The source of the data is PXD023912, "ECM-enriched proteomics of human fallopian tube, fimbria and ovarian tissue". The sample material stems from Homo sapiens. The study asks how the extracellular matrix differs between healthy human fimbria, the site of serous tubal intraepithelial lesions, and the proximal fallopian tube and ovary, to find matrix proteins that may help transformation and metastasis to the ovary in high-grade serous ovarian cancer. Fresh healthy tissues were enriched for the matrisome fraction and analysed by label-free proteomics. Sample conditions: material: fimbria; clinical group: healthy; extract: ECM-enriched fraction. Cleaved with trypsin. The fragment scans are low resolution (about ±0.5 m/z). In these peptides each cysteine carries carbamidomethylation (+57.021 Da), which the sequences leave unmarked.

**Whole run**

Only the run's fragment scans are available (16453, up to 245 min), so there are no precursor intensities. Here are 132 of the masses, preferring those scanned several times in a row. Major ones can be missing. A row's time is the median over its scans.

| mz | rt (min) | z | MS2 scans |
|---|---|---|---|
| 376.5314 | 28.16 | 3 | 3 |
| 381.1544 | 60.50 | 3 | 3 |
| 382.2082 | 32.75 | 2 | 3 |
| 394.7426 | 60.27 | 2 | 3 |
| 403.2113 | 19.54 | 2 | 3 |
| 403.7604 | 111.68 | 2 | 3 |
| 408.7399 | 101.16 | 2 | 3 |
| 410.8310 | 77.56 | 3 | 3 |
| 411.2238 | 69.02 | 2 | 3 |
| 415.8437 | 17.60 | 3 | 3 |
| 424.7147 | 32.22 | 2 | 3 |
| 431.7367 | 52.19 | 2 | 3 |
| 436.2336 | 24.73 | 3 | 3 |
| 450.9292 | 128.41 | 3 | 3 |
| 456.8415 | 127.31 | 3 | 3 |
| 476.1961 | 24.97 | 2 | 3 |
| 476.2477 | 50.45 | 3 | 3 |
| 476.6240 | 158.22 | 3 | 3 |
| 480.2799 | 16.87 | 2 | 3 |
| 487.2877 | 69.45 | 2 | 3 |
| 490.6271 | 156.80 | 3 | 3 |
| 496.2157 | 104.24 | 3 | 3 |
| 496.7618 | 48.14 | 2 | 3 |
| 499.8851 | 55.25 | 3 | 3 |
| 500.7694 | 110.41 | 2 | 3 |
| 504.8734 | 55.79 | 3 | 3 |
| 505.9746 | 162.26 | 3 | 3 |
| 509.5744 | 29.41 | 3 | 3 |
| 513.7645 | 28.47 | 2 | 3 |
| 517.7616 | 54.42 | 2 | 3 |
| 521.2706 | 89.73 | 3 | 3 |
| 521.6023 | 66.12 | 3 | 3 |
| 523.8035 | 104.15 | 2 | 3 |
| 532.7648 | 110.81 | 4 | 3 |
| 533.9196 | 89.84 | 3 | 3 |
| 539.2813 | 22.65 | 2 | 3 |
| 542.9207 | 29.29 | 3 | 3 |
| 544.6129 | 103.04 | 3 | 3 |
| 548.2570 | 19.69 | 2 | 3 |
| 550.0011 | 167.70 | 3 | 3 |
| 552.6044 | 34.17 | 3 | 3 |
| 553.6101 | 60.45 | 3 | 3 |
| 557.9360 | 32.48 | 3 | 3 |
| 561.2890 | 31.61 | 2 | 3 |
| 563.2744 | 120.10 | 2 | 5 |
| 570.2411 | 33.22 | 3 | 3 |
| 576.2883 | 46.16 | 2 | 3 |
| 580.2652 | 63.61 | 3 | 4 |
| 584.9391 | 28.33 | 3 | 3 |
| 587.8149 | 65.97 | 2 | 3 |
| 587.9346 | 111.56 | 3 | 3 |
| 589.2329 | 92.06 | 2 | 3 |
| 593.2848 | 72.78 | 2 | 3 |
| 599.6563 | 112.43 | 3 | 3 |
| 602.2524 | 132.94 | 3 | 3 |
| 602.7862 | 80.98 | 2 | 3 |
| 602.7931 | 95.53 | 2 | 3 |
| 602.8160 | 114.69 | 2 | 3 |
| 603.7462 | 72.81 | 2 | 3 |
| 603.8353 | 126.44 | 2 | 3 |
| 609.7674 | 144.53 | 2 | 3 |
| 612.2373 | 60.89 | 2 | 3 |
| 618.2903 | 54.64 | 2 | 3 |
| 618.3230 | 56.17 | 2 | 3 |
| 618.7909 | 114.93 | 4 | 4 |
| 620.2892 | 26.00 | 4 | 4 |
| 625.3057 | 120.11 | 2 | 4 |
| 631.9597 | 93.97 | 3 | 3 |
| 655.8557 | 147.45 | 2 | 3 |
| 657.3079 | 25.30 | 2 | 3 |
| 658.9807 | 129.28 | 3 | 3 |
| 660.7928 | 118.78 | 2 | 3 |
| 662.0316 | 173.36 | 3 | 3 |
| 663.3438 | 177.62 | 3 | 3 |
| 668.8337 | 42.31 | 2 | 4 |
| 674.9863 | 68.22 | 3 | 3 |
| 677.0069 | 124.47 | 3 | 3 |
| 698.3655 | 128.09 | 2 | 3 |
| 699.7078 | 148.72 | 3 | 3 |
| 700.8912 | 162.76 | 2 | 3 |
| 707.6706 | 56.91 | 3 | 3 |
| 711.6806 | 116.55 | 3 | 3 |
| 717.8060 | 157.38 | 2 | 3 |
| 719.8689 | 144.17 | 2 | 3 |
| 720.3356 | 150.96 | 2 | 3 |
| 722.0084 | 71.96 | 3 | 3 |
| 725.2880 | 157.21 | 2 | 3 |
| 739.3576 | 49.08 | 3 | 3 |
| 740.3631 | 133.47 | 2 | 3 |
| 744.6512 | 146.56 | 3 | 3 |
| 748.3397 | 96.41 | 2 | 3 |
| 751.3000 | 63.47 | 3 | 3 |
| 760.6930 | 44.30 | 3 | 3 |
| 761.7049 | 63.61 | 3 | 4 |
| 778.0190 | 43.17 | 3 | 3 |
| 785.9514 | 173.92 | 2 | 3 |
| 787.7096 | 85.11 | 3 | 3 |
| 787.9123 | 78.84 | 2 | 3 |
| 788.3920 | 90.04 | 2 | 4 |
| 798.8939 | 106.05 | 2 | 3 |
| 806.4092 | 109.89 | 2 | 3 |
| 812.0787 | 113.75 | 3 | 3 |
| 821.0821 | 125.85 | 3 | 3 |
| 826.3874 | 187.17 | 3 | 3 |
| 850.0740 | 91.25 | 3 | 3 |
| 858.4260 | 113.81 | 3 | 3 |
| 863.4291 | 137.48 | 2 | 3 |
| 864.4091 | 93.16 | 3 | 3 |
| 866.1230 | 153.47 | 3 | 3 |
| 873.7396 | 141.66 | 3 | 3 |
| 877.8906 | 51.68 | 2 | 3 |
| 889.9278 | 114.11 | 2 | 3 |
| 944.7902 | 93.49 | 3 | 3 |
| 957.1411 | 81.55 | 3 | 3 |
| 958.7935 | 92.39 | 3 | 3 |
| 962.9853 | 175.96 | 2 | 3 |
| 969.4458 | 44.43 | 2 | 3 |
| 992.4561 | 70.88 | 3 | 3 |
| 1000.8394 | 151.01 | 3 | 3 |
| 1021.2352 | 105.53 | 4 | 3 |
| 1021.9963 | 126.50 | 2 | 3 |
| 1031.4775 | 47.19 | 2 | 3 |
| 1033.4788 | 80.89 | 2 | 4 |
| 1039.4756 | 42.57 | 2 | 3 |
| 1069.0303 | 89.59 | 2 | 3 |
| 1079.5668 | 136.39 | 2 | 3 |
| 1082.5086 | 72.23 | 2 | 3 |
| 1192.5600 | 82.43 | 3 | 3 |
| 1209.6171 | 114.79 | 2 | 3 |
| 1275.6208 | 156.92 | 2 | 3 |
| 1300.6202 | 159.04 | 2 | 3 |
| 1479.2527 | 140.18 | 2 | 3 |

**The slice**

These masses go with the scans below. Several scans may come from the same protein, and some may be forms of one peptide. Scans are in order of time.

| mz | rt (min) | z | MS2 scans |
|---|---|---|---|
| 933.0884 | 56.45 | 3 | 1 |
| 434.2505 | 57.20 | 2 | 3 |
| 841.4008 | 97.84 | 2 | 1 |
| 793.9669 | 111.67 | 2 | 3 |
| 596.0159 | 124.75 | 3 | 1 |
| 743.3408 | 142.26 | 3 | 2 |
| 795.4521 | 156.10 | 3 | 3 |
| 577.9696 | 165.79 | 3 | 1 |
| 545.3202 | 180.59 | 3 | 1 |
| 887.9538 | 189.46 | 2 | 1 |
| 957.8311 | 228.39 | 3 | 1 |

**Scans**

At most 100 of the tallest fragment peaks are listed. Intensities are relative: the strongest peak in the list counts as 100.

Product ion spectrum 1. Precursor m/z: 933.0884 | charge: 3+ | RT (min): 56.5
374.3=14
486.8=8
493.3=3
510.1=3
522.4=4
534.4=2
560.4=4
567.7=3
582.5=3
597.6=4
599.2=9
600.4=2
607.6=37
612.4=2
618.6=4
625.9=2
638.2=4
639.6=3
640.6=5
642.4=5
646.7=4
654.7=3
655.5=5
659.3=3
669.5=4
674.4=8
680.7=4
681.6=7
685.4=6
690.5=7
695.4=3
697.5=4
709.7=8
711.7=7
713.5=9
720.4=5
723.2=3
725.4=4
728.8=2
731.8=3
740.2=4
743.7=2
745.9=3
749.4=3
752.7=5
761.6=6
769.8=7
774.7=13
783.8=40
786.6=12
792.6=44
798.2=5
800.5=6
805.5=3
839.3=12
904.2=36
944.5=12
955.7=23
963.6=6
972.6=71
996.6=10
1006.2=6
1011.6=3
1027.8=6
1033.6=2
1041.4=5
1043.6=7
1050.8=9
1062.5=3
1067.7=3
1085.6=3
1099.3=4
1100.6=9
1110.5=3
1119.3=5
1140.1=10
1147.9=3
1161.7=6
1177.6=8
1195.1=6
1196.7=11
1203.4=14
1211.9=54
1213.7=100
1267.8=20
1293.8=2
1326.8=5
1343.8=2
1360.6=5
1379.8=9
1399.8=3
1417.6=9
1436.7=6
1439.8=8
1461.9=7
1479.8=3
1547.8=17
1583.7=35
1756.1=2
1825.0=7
Fragment annotation: no assignments
Matches: unassigned

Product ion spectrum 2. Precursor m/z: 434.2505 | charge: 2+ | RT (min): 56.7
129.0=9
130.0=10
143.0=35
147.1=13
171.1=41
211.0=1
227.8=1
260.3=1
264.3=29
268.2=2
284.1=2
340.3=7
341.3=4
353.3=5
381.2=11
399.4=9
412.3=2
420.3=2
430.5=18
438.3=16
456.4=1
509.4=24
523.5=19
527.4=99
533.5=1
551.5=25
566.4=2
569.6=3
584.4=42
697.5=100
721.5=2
Fragment annotation: [(147.1, "y1 +K"), (260.3, "y2 +P[Oxidation]"), (430.5, "y4 +IG"), (527.4, "y5 +P"), (264.3, "y5^2+"), (584.4, "y6 +G"), (697.5, "y7 +P[Oxidation]"), (171.1, "b2 +GL"), (284.1, "b3 +P[Oxidation]"), (341.3, "b4 +G"), (438.3, "b5 +P"), (551.5, "b6 +I"), (721.5, "b8 +GP[Oxidation]"), (509.4, "y5-H2O"), (566.4, "y6-H2O"), (420.3, "b5-H2O"), (533.5, "b6-H2O")]
Matches: {"GLP[Oxidation]GPIGP[Oxidation]K": "fairly confident"}
From: Collagen alpha-1(VIII) chain (COL8A1, P27658)

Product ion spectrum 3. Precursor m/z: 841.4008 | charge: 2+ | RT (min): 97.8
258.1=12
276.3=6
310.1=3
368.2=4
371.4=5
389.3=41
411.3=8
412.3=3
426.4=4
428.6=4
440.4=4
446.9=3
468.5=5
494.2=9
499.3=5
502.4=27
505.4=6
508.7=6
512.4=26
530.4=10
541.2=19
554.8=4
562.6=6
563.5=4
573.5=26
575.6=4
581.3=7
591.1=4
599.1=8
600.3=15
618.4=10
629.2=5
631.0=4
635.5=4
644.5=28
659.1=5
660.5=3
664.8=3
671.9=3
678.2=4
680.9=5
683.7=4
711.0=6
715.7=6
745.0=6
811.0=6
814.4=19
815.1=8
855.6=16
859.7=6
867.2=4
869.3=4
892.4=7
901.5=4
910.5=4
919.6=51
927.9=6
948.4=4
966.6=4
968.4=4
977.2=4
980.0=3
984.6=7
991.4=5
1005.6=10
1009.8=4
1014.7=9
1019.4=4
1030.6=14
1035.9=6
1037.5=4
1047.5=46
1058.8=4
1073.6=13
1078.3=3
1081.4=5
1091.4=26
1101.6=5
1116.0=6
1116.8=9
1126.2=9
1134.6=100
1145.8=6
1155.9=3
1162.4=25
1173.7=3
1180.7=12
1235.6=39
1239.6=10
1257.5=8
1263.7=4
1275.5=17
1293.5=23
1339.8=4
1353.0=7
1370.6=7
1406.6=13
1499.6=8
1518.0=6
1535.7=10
Fragment annotation: [(276.3, "y2 +EK"), (389.3, "y3 +L"), (502.4, "y4 +L"), (573.5, "y5 +A"), (644.5, "y6 +A"), (919.6, "y8 +M[Oxidation]Q"), (1047.5, "y9 +Q"), (1134.6, "y10 +S"), (1235.6, "y11 +T"), (635.5, "b6"), (910.5, "b8 +QM[Oxidation]"), (1180.7, "b11 +QAA"), (1293.5, "b12 +L"), (1406.6, "b13 +L"), (1535.7, "b14 +E"), (258.1, "y2-H2O"), (371.4, "y3-H2O"), (901.5, "y8-H2O"), (1030.6, "y9-NH3"), (530.4, "b5-H2O"), (892.4, "b8-H2O"), (1091.4, "b10-H2O"), (1162.4, "b11-H2O"), (1275.5, "b12-H2O"), (618.4, "y11^2+ or b6-NH3")]
Matches: {"ETN[Deamidated]TTSQM[Oxidation]QAALLEK": "fairly confident"}
From: EMILIN-1 (EMILIN1, Q9Y6C2)

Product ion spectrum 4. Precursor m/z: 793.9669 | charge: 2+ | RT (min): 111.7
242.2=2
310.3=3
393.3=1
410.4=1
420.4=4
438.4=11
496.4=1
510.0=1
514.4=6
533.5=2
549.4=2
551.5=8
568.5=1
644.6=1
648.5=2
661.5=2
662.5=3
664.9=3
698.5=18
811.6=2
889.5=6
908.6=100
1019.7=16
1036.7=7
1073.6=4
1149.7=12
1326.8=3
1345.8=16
Fragment annotation: [(514.4, "y6"), (698.5, "y8 +PS"), (908.6, "y10 +PL"), (1036.7, "y11 +Q"), (1149.7, "y12 +L"), (1345.8, "y14 +PV"), (242.2, "b2 +LQ"), (438.4, "b4 +PV"), (551.5, "b5 +L"), (889.5, "b8 +QPL"), (1073.6, "b10 +PS"), (1326.8, "b13 +PGV"), (1019.7, "y11-NH3"), (420.4, "b4-H2O"), (533.5, "b5-H2O"), (661.5, "b6-H2O"), (662.5, "b6-NH3")]
Matches: {"LQPVLQPLPSPGVGGK": "confident"}
From: Collagen alpha-3(VI) chain (COL6A3, P12111)

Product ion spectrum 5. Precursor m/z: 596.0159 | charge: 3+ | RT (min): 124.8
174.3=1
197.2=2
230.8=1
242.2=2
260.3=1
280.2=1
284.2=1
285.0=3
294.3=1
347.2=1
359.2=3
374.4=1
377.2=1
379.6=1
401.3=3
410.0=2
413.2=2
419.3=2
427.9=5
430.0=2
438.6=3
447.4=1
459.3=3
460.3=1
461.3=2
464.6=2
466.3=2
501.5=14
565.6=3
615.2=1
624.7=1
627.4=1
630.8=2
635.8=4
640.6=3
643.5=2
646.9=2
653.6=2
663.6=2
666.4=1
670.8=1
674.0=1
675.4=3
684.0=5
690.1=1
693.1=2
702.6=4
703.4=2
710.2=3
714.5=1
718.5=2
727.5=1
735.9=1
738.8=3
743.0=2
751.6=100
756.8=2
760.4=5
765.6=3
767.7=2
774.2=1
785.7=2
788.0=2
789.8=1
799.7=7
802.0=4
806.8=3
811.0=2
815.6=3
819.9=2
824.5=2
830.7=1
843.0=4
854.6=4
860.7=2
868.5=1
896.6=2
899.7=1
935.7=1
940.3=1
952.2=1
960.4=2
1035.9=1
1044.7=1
Fragment annotation: [(854.6, "y9"), (427.9, "y9^2+"), (751.6, "y15^2+"), (501.5, "y15^3+"), (815.6, "y16^2+ +Q"), (285.0, "b2 +[Carbamyl]-LQ"), (635.8, "b12^2+")]
Matches: {"[Carbamyl]-LQPVLQPLPSPGVGGKR": "leaning"}
From: Collagen alpha-3(VI) chain (COL6A3, P12111), if the peptide is right

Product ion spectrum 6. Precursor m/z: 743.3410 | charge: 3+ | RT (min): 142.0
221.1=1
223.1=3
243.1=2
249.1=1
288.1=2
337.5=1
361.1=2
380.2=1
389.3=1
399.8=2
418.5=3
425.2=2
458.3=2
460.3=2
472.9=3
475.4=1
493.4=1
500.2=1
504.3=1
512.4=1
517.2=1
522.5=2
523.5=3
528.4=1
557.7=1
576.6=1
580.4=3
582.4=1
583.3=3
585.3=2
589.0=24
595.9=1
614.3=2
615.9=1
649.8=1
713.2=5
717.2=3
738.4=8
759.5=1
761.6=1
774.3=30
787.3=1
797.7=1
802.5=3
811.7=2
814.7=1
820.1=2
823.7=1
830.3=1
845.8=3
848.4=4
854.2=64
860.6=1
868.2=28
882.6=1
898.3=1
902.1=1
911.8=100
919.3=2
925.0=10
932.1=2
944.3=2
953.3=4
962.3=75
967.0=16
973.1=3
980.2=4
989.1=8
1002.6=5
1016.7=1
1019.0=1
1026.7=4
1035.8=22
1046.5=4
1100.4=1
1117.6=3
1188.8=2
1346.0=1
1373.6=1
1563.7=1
Fragment annotation: [(472.9, "y7^2+"), (523.5, "y8^2+ +T"), (589.0, "y9^2+ +M"), (738.4, "y12^2+ +LAN[Deamidated]"), (774.3, "y13^2+ +A"), (854.2, "y14^2+ +C"), (911.8, "y15^2+ +D"), (962.3, "y16^2+ +T"), (1035.8, "y17^2+ +F"), (848.4, "b8-H2O"), (919.3, "b9-H2O"), (460.3, "b9-H2O^2+"), (583.3, "b11-H2O^2+")]
Matches: {"GTFTDCALAN[Deamidated]MTEQIRQDR": "leaning", "GTFTDCALANMTEQ[Deamidated]IRQDR": "doubtful", "GTFTDCALANMTEQIRQ[Deamidated]DR": "doubtful"}
The doubt is over which residue is modified.
From: Collagen alpha-2(VI) chain (COL6A2, P12110)

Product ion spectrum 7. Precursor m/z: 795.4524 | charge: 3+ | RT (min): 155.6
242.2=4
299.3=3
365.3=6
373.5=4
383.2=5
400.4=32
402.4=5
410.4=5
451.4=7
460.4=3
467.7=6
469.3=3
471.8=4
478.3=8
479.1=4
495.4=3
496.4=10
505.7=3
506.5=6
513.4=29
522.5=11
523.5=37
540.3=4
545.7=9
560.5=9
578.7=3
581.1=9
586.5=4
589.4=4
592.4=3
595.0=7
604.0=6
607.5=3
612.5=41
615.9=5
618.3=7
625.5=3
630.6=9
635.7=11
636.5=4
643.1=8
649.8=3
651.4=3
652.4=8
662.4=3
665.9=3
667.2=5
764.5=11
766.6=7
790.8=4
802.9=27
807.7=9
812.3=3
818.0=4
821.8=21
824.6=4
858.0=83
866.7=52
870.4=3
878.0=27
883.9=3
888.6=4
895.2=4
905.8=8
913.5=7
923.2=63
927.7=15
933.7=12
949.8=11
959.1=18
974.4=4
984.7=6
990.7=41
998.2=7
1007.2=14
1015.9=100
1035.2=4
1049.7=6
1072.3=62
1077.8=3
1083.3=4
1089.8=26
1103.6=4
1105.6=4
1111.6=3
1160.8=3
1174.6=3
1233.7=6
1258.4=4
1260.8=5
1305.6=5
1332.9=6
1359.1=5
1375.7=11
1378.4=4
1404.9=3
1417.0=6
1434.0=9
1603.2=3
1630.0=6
Fragment annotation: [(400.4, "y4"), (513.4, "y5 +L"), (612.5, "y6 +V"), (933.7, "y9 +HAL"), (990.7, "y10 +G"), (1089.8, "y11 +V"), (545.7, "y11^2+"), (1160.8, "y12 +A"), (581.1, "y12^2+"), (802.9, "y16^2+"), (866.7, "y17^2+ +Q"), (923.2, "y18^2+ +L"), (1015.9, "y20^2+ +NA"), (1072.3, "y21^2+ +I"), (495.4, "y5-H2O"), (496.4, "y5-NH3"), (949.8, "y19-H2O^2+"), (451.4, "b4-H2O"), (522.5, "b5-H2O"), (523.5, "b5-NH3"), (764.5, "b7-NH3"), (1434.0, "b14-H2O"), (821.8, "b16-H2O^2+"), (927.7, "b18-H2O^2+")]
Matches: {"QLINALQIN[Deamidated]NTAVGHALVLPAGR": "leaning", "QLINALQINN[Deamidated]TAVGHALVLPAGR": "doubtful", "QLINALQ[Deamidated]INNTAVGHALVLPAGR": "doubtful"}
The doubt is over which residue is modified.
From: Collagen alpha-3(VI) chain (COL6A3, P12111)

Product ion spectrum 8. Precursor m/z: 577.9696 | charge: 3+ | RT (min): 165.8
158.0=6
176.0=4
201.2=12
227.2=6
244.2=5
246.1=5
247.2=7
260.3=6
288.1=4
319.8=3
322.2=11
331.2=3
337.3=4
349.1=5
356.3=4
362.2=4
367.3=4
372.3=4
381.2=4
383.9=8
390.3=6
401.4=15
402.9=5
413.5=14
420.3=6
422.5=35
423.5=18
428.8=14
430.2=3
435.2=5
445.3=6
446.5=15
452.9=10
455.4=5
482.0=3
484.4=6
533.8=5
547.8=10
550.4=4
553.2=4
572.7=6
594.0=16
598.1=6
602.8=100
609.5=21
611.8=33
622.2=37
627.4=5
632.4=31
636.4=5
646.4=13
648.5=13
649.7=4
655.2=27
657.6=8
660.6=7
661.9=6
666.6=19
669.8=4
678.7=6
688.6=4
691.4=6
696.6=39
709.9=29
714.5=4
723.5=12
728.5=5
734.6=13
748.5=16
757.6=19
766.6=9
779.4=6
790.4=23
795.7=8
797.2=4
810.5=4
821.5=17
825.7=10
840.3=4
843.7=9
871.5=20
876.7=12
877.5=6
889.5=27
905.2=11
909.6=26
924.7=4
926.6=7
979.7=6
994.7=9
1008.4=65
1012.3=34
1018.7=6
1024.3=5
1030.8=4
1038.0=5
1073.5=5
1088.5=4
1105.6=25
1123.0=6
Fragment annotation: [(322.2, "y2 +FR"), (609.5, "y5 +VST"), (696.6, "y6 +S"), (843.7, "y7 +F"), (422.5, "y7^2+"), (666.6, "y11^2+"), (709.9, "y12^2+ +S"), (766.6, "y13^2+ +L"), (201.2, "b2 +IS"), (401.4, "b4 +LS"), (627.4, "b6 +PE"), (790.4, "b7 +Y"), (889.5, "b8 +V"), (611.8, "b11^2+ +FSV"), (413.5, "y7-H2O^2+"), (657.6, "y11-H2O^2+"), (757.6, "y13-H2O^2+"), (602.8, "b11-H2O^2+"), (1105.6, "y9 or b10-H2O")]
Matches: {"ISLSPEYVFSVSTFR": "confident"}
From: Collagen alpha-3(VI) chain (COL6A3, P12111)

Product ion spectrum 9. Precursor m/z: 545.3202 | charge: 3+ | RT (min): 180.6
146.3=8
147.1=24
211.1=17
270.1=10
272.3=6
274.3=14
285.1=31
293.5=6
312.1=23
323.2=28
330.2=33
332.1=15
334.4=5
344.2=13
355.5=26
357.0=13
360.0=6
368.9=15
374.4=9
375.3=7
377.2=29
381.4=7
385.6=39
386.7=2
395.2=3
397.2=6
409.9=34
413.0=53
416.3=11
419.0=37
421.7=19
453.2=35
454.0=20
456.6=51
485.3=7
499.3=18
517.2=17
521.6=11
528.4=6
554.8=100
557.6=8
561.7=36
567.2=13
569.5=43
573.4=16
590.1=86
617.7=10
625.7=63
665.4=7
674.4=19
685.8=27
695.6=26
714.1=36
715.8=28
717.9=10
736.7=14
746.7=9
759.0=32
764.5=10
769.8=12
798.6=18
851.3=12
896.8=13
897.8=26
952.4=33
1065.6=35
Fragment annotation: [(385.6, "y3 +PLR"), (456.6, "y4 +A"), (569.5, "y5 +L"), (746.7, "y14^2+"), (952.4, "b10"), (1065.6, "b11 +L"), (590.1, "b12^2+ +L"), (625.7, "b13^2+ +A"), (764.5, "b8-H2O"), (386.7, "y3 isotope")]
Matches: {"AAPLQGMLP[Oxidation]GLLAPLR": "doubtful", "AAP[Oxidation]LQGMLPGLLAPLR": "doubtful", "AAPLQGM[Oxidation]LPGLLAPLR": "doubtful"}
The doubt is over which residue is modified.
From: Collagen alpha-3(VI) chain (COL6A3, P12111), if the peptide is right

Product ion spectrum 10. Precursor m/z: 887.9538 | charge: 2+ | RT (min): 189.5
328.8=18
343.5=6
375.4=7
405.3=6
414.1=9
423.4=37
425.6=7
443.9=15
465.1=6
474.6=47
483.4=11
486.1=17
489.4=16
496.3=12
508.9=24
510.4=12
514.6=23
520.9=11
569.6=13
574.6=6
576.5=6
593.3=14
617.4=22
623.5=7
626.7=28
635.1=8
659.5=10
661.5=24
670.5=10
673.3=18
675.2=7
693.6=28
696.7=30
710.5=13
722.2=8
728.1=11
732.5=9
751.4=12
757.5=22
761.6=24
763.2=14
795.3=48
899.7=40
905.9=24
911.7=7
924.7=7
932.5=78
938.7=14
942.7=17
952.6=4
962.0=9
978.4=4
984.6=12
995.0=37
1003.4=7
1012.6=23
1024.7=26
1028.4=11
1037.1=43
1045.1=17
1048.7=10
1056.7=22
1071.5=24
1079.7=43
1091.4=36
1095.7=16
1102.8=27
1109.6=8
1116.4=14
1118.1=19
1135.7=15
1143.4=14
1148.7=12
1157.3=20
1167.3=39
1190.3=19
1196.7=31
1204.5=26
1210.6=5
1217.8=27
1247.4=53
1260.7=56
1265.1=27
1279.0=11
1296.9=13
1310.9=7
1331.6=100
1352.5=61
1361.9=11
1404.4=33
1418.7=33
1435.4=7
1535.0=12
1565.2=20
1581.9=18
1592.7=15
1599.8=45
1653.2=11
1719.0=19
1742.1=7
Compared with scan 8, this peptide measures about 43.01 Da heavier. Recurring here: scan 8's y6. Moved by the same mass: scan 8's b6 to 670.5, b8 to 932.5.
Fragment annotation: [(423.4, "y3 +TFR"), (510.4, "y4 +S"), (696.7, "y6 +SV"), (942.7, "y8 +VF"), (1331.6, "y11 +PEY"), (1418.7, "y12 +S"), (670.5, "b6"), (932.5, "b8 +YV"), (1079.7, "b9 +F"), (1352.5, "b12 +SVS"), (405.3, "y3-H2O"), (924.7, "y8-H2O"), (1148.7, "b10-H2O")]
Matches: {"[Carbamyl]-ISLSPEYVFSVSTFR": "fairly confident"}
From: Collagen alpha-3(VI) chain (COL6A3, P12111)

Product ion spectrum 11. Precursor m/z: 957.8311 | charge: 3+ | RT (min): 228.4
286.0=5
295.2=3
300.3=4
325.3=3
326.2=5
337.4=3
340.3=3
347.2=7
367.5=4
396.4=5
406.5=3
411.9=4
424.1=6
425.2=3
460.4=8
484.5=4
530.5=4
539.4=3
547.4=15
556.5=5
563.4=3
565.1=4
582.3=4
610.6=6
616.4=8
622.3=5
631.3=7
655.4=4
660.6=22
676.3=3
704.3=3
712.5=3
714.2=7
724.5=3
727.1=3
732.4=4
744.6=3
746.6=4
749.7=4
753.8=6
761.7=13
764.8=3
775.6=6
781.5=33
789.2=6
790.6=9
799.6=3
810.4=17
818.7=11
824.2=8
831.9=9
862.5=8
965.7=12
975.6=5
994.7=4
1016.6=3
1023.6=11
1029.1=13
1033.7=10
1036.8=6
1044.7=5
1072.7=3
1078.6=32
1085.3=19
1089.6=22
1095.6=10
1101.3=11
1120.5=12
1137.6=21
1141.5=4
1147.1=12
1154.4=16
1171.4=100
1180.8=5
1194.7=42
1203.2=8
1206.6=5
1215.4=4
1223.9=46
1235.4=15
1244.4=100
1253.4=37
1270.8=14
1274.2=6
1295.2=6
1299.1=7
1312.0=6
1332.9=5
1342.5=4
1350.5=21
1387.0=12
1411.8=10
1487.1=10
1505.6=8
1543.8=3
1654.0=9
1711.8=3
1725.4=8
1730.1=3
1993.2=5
Fragment annotation: [(347.2, "y3 +GDR"), (460.4, "y4 +L"), (547.4, "y5 +S"), (761.7, "y7 +TL"), (862.5, "y8 +T"), (975.6, "y9 +L"), (1095.6, "y21^2+"), (1194.7, "y23^2+ +PT"), (1244.4, "y24^2+ +V"), (484.5, "b4"), (781.5, "b7 +PTV"), (965.7, "b9 +LA"), (1078.6, "b10 +L"), (744.6, "y7-NH3"), (1235.4, "y24-H2O^2+"), (563.4, "b5-H2O"), (1154.4, "b22-H2O^2+"), (660.6, "y6 or b13-H2O^2+")]
Matches: {"[Carbamyl]-QNVVPTVLALGSDVDMDVLTTLSLGDR": "fairly confident"}
From: Collagen alpha-2(VI) chain (COL6A2, P12110)

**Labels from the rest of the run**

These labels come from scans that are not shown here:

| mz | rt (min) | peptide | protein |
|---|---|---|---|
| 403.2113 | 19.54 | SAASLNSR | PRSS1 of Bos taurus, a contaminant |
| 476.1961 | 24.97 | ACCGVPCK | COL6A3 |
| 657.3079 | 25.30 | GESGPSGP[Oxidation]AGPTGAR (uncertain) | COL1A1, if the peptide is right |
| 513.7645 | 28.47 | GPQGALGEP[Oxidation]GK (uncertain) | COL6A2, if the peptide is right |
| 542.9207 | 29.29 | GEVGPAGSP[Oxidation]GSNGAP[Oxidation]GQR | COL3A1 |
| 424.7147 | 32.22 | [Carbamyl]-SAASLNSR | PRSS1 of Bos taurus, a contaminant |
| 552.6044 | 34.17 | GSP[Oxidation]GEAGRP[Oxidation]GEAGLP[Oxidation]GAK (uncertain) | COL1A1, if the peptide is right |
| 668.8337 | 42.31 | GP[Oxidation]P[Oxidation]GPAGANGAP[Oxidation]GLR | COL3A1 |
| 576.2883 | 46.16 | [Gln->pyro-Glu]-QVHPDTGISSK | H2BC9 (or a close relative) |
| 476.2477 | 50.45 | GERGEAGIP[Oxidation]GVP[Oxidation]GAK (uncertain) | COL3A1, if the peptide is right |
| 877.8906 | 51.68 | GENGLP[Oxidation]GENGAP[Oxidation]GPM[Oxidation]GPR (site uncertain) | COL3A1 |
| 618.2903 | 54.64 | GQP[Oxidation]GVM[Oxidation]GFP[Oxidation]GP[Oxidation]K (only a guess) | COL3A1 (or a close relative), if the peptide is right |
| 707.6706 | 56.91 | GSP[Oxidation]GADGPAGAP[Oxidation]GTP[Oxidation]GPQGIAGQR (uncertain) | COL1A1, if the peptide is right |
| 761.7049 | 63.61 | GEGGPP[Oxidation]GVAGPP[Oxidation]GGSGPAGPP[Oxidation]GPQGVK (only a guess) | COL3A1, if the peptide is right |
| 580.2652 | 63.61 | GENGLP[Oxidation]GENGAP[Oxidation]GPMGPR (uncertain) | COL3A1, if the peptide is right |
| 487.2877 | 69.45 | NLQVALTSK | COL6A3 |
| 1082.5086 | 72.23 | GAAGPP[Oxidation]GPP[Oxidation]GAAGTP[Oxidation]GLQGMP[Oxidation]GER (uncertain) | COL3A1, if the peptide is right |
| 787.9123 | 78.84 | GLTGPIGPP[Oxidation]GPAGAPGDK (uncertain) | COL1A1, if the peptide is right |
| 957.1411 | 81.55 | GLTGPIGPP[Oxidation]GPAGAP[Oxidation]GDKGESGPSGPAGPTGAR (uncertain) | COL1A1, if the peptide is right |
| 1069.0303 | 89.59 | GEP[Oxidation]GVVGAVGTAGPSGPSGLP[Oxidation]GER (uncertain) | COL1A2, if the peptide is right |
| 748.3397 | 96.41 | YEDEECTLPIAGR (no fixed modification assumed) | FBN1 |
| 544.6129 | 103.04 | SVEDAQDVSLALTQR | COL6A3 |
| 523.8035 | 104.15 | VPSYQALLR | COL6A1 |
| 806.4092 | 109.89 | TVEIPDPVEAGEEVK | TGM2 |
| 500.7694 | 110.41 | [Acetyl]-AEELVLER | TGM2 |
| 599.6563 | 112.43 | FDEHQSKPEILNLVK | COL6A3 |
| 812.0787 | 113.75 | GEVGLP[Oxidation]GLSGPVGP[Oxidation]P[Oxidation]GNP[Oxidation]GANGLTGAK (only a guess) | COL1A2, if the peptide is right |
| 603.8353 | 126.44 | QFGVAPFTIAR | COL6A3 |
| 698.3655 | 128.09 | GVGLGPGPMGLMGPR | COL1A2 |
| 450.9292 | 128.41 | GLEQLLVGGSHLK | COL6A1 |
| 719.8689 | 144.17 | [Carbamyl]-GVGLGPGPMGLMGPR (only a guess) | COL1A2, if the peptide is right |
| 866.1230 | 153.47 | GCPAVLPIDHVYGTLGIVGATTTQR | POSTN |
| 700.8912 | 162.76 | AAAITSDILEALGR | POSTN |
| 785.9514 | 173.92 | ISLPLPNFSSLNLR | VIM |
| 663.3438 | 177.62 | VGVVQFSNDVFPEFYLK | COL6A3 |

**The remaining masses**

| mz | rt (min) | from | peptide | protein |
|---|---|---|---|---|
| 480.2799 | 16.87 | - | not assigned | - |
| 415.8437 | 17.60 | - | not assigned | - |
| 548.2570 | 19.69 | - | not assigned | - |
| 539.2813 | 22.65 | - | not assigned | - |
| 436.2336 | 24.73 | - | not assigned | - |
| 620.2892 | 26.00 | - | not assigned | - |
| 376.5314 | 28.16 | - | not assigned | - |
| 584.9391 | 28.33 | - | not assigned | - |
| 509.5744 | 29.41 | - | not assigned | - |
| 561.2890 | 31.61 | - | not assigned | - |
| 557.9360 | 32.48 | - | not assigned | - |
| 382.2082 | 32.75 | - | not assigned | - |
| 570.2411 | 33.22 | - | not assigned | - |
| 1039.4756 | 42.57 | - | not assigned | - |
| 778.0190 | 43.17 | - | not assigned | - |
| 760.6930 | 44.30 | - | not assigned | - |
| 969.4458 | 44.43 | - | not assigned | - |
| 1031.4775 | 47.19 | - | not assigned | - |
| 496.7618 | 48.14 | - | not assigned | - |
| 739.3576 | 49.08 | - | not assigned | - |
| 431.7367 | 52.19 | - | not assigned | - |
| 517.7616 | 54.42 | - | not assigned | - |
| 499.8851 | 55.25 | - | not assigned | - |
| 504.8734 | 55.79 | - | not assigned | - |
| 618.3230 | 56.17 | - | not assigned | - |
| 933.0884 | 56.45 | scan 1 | not assigned | - |
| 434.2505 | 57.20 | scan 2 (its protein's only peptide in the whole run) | GLP[Oxidation]GPIGP[Oxidation]K | COL8A1 (rests on one peptide) |
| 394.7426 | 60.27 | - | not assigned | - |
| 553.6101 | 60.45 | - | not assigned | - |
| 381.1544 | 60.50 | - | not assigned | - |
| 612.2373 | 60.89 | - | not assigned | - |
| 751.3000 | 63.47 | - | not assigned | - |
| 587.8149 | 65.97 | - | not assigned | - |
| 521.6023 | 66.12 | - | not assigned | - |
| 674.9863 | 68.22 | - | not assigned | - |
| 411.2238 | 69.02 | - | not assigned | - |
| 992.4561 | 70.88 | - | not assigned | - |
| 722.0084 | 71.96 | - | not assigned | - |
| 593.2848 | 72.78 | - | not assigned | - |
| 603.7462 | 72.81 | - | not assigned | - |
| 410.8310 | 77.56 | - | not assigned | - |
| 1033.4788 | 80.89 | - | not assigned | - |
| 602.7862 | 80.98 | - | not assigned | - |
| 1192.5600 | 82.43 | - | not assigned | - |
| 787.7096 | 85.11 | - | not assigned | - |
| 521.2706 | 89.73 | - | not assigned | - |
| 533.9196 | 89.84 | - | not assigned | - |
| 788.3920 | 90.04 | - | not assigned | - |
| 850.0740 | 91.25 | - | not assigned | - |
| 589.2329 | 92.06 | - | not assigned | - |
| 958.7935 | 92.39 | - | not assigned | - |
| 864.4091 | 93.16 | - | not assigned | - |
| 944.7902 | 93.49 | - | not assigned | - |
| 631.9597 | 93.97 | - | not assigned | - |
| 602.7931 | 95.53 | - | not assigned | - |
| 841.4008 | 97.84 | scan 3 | ETN[Deamidated]TTSQM[Oxidation]QAALLEK | EMILIN1 |
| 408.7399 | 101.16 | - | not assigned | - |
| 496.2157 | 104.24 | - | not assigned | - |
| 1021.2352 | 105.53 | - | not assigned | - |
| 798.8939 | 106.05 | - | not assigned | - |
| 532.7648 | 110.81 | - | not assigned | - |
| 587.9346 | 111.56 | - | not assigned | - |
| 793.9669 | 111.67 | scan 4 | LQPVLQPLPSPGVGGK | COL6A3 |
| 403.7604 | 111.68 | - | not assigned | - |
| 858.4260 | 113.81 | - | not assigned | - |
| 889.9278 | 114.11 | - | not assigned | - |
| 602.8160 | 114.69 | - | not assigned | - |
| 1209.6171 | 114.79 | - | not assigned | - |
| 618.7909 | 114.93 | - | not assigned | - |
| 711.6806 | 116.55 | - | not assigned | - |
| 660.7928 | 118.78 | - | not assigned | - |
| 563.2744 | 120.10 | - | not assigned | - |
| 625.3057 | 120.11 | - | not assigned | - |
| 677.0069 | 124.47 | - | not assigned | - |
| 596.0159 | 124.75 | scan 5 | [Carbamyl]-LQPVLQPLPSPGVGGKR (uncertain) | COL6A3, if the peptide is right |
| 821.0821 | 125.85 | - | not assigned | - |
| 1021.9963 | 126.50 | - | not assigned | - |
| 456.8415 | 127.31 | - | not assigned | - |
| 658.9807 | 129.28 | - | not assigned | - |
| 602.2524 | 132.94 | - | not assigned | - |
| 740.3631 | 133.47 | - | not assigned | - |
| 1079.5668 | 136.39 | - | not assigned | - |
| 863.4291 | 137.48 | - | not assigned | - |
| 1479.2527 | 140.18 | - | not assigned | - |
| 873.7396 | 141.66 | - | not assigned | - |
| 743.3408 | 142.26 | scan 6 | GTFTDCALAN[Deamidated]MTEQIRQDR (site uncertain) | COL6A2 |
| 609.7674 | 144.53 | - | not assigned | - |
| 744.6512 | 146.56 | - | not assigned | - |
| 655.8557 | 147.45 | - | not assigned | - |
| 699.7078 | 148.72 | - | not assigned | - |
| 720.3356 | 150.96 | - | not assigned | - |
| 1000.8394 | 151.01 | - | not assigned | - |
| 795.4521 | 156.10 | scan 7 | QLINALQIN[Deamidated]NTAVGHALVLPAGR (site uncertain) | COL6A3 |
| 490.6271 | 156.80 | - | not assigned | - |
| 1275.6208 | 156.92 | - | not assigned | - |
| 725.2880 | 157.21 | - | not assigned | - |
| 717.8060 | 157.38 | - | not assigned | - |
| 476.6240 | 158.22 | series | likely an ethoxylated polymer, one of a series with steps of C2H4O | - |
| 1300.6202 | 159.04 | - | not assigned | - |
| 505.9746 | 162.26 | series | likely an ethoxylated polymer, one of a series with steps of C2H4O | - |
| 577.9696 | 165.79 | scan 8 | ISLSPEYVFSVSTFR | COL6A3 |
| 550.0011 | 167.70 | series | likely an ethoxylated polymer, one of a series with steps of C2H4O | - |
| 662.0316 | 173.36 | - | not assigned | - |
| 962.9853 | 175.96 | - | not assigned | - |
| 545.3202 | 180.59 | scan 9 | AAPLQGMLP[Oxidation]GLLAPLR (only a guess) | COL6A3, if the peptide is right |
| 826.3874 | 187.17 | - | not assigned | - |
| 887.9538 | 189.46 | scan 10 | [Carbamyl]-ISLSPEYVFSVSTFR | COL6A3 |
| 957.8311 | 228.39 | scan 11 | [Carbamyl]-QNVVPTVLALGSDVDMDVLTTLSLGDR | COL6A2 |

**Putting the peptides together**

- Scans 4, 7, 8 and 10: 3 peptides of Collagen alpha-3(VI) chain (COL6A3, P12111). These scans cover residues 1216-1231, 1381-1395 and 2550-2572 of its 3177 residues. Scans 5 and 9 may belong here too.
- Scans 6 and 11: 2 peptides of Collagen alpha-2(VI) chain (COL6A2, P12110). These scans cover residues 131-149 and 967-993 of its 1019 residues.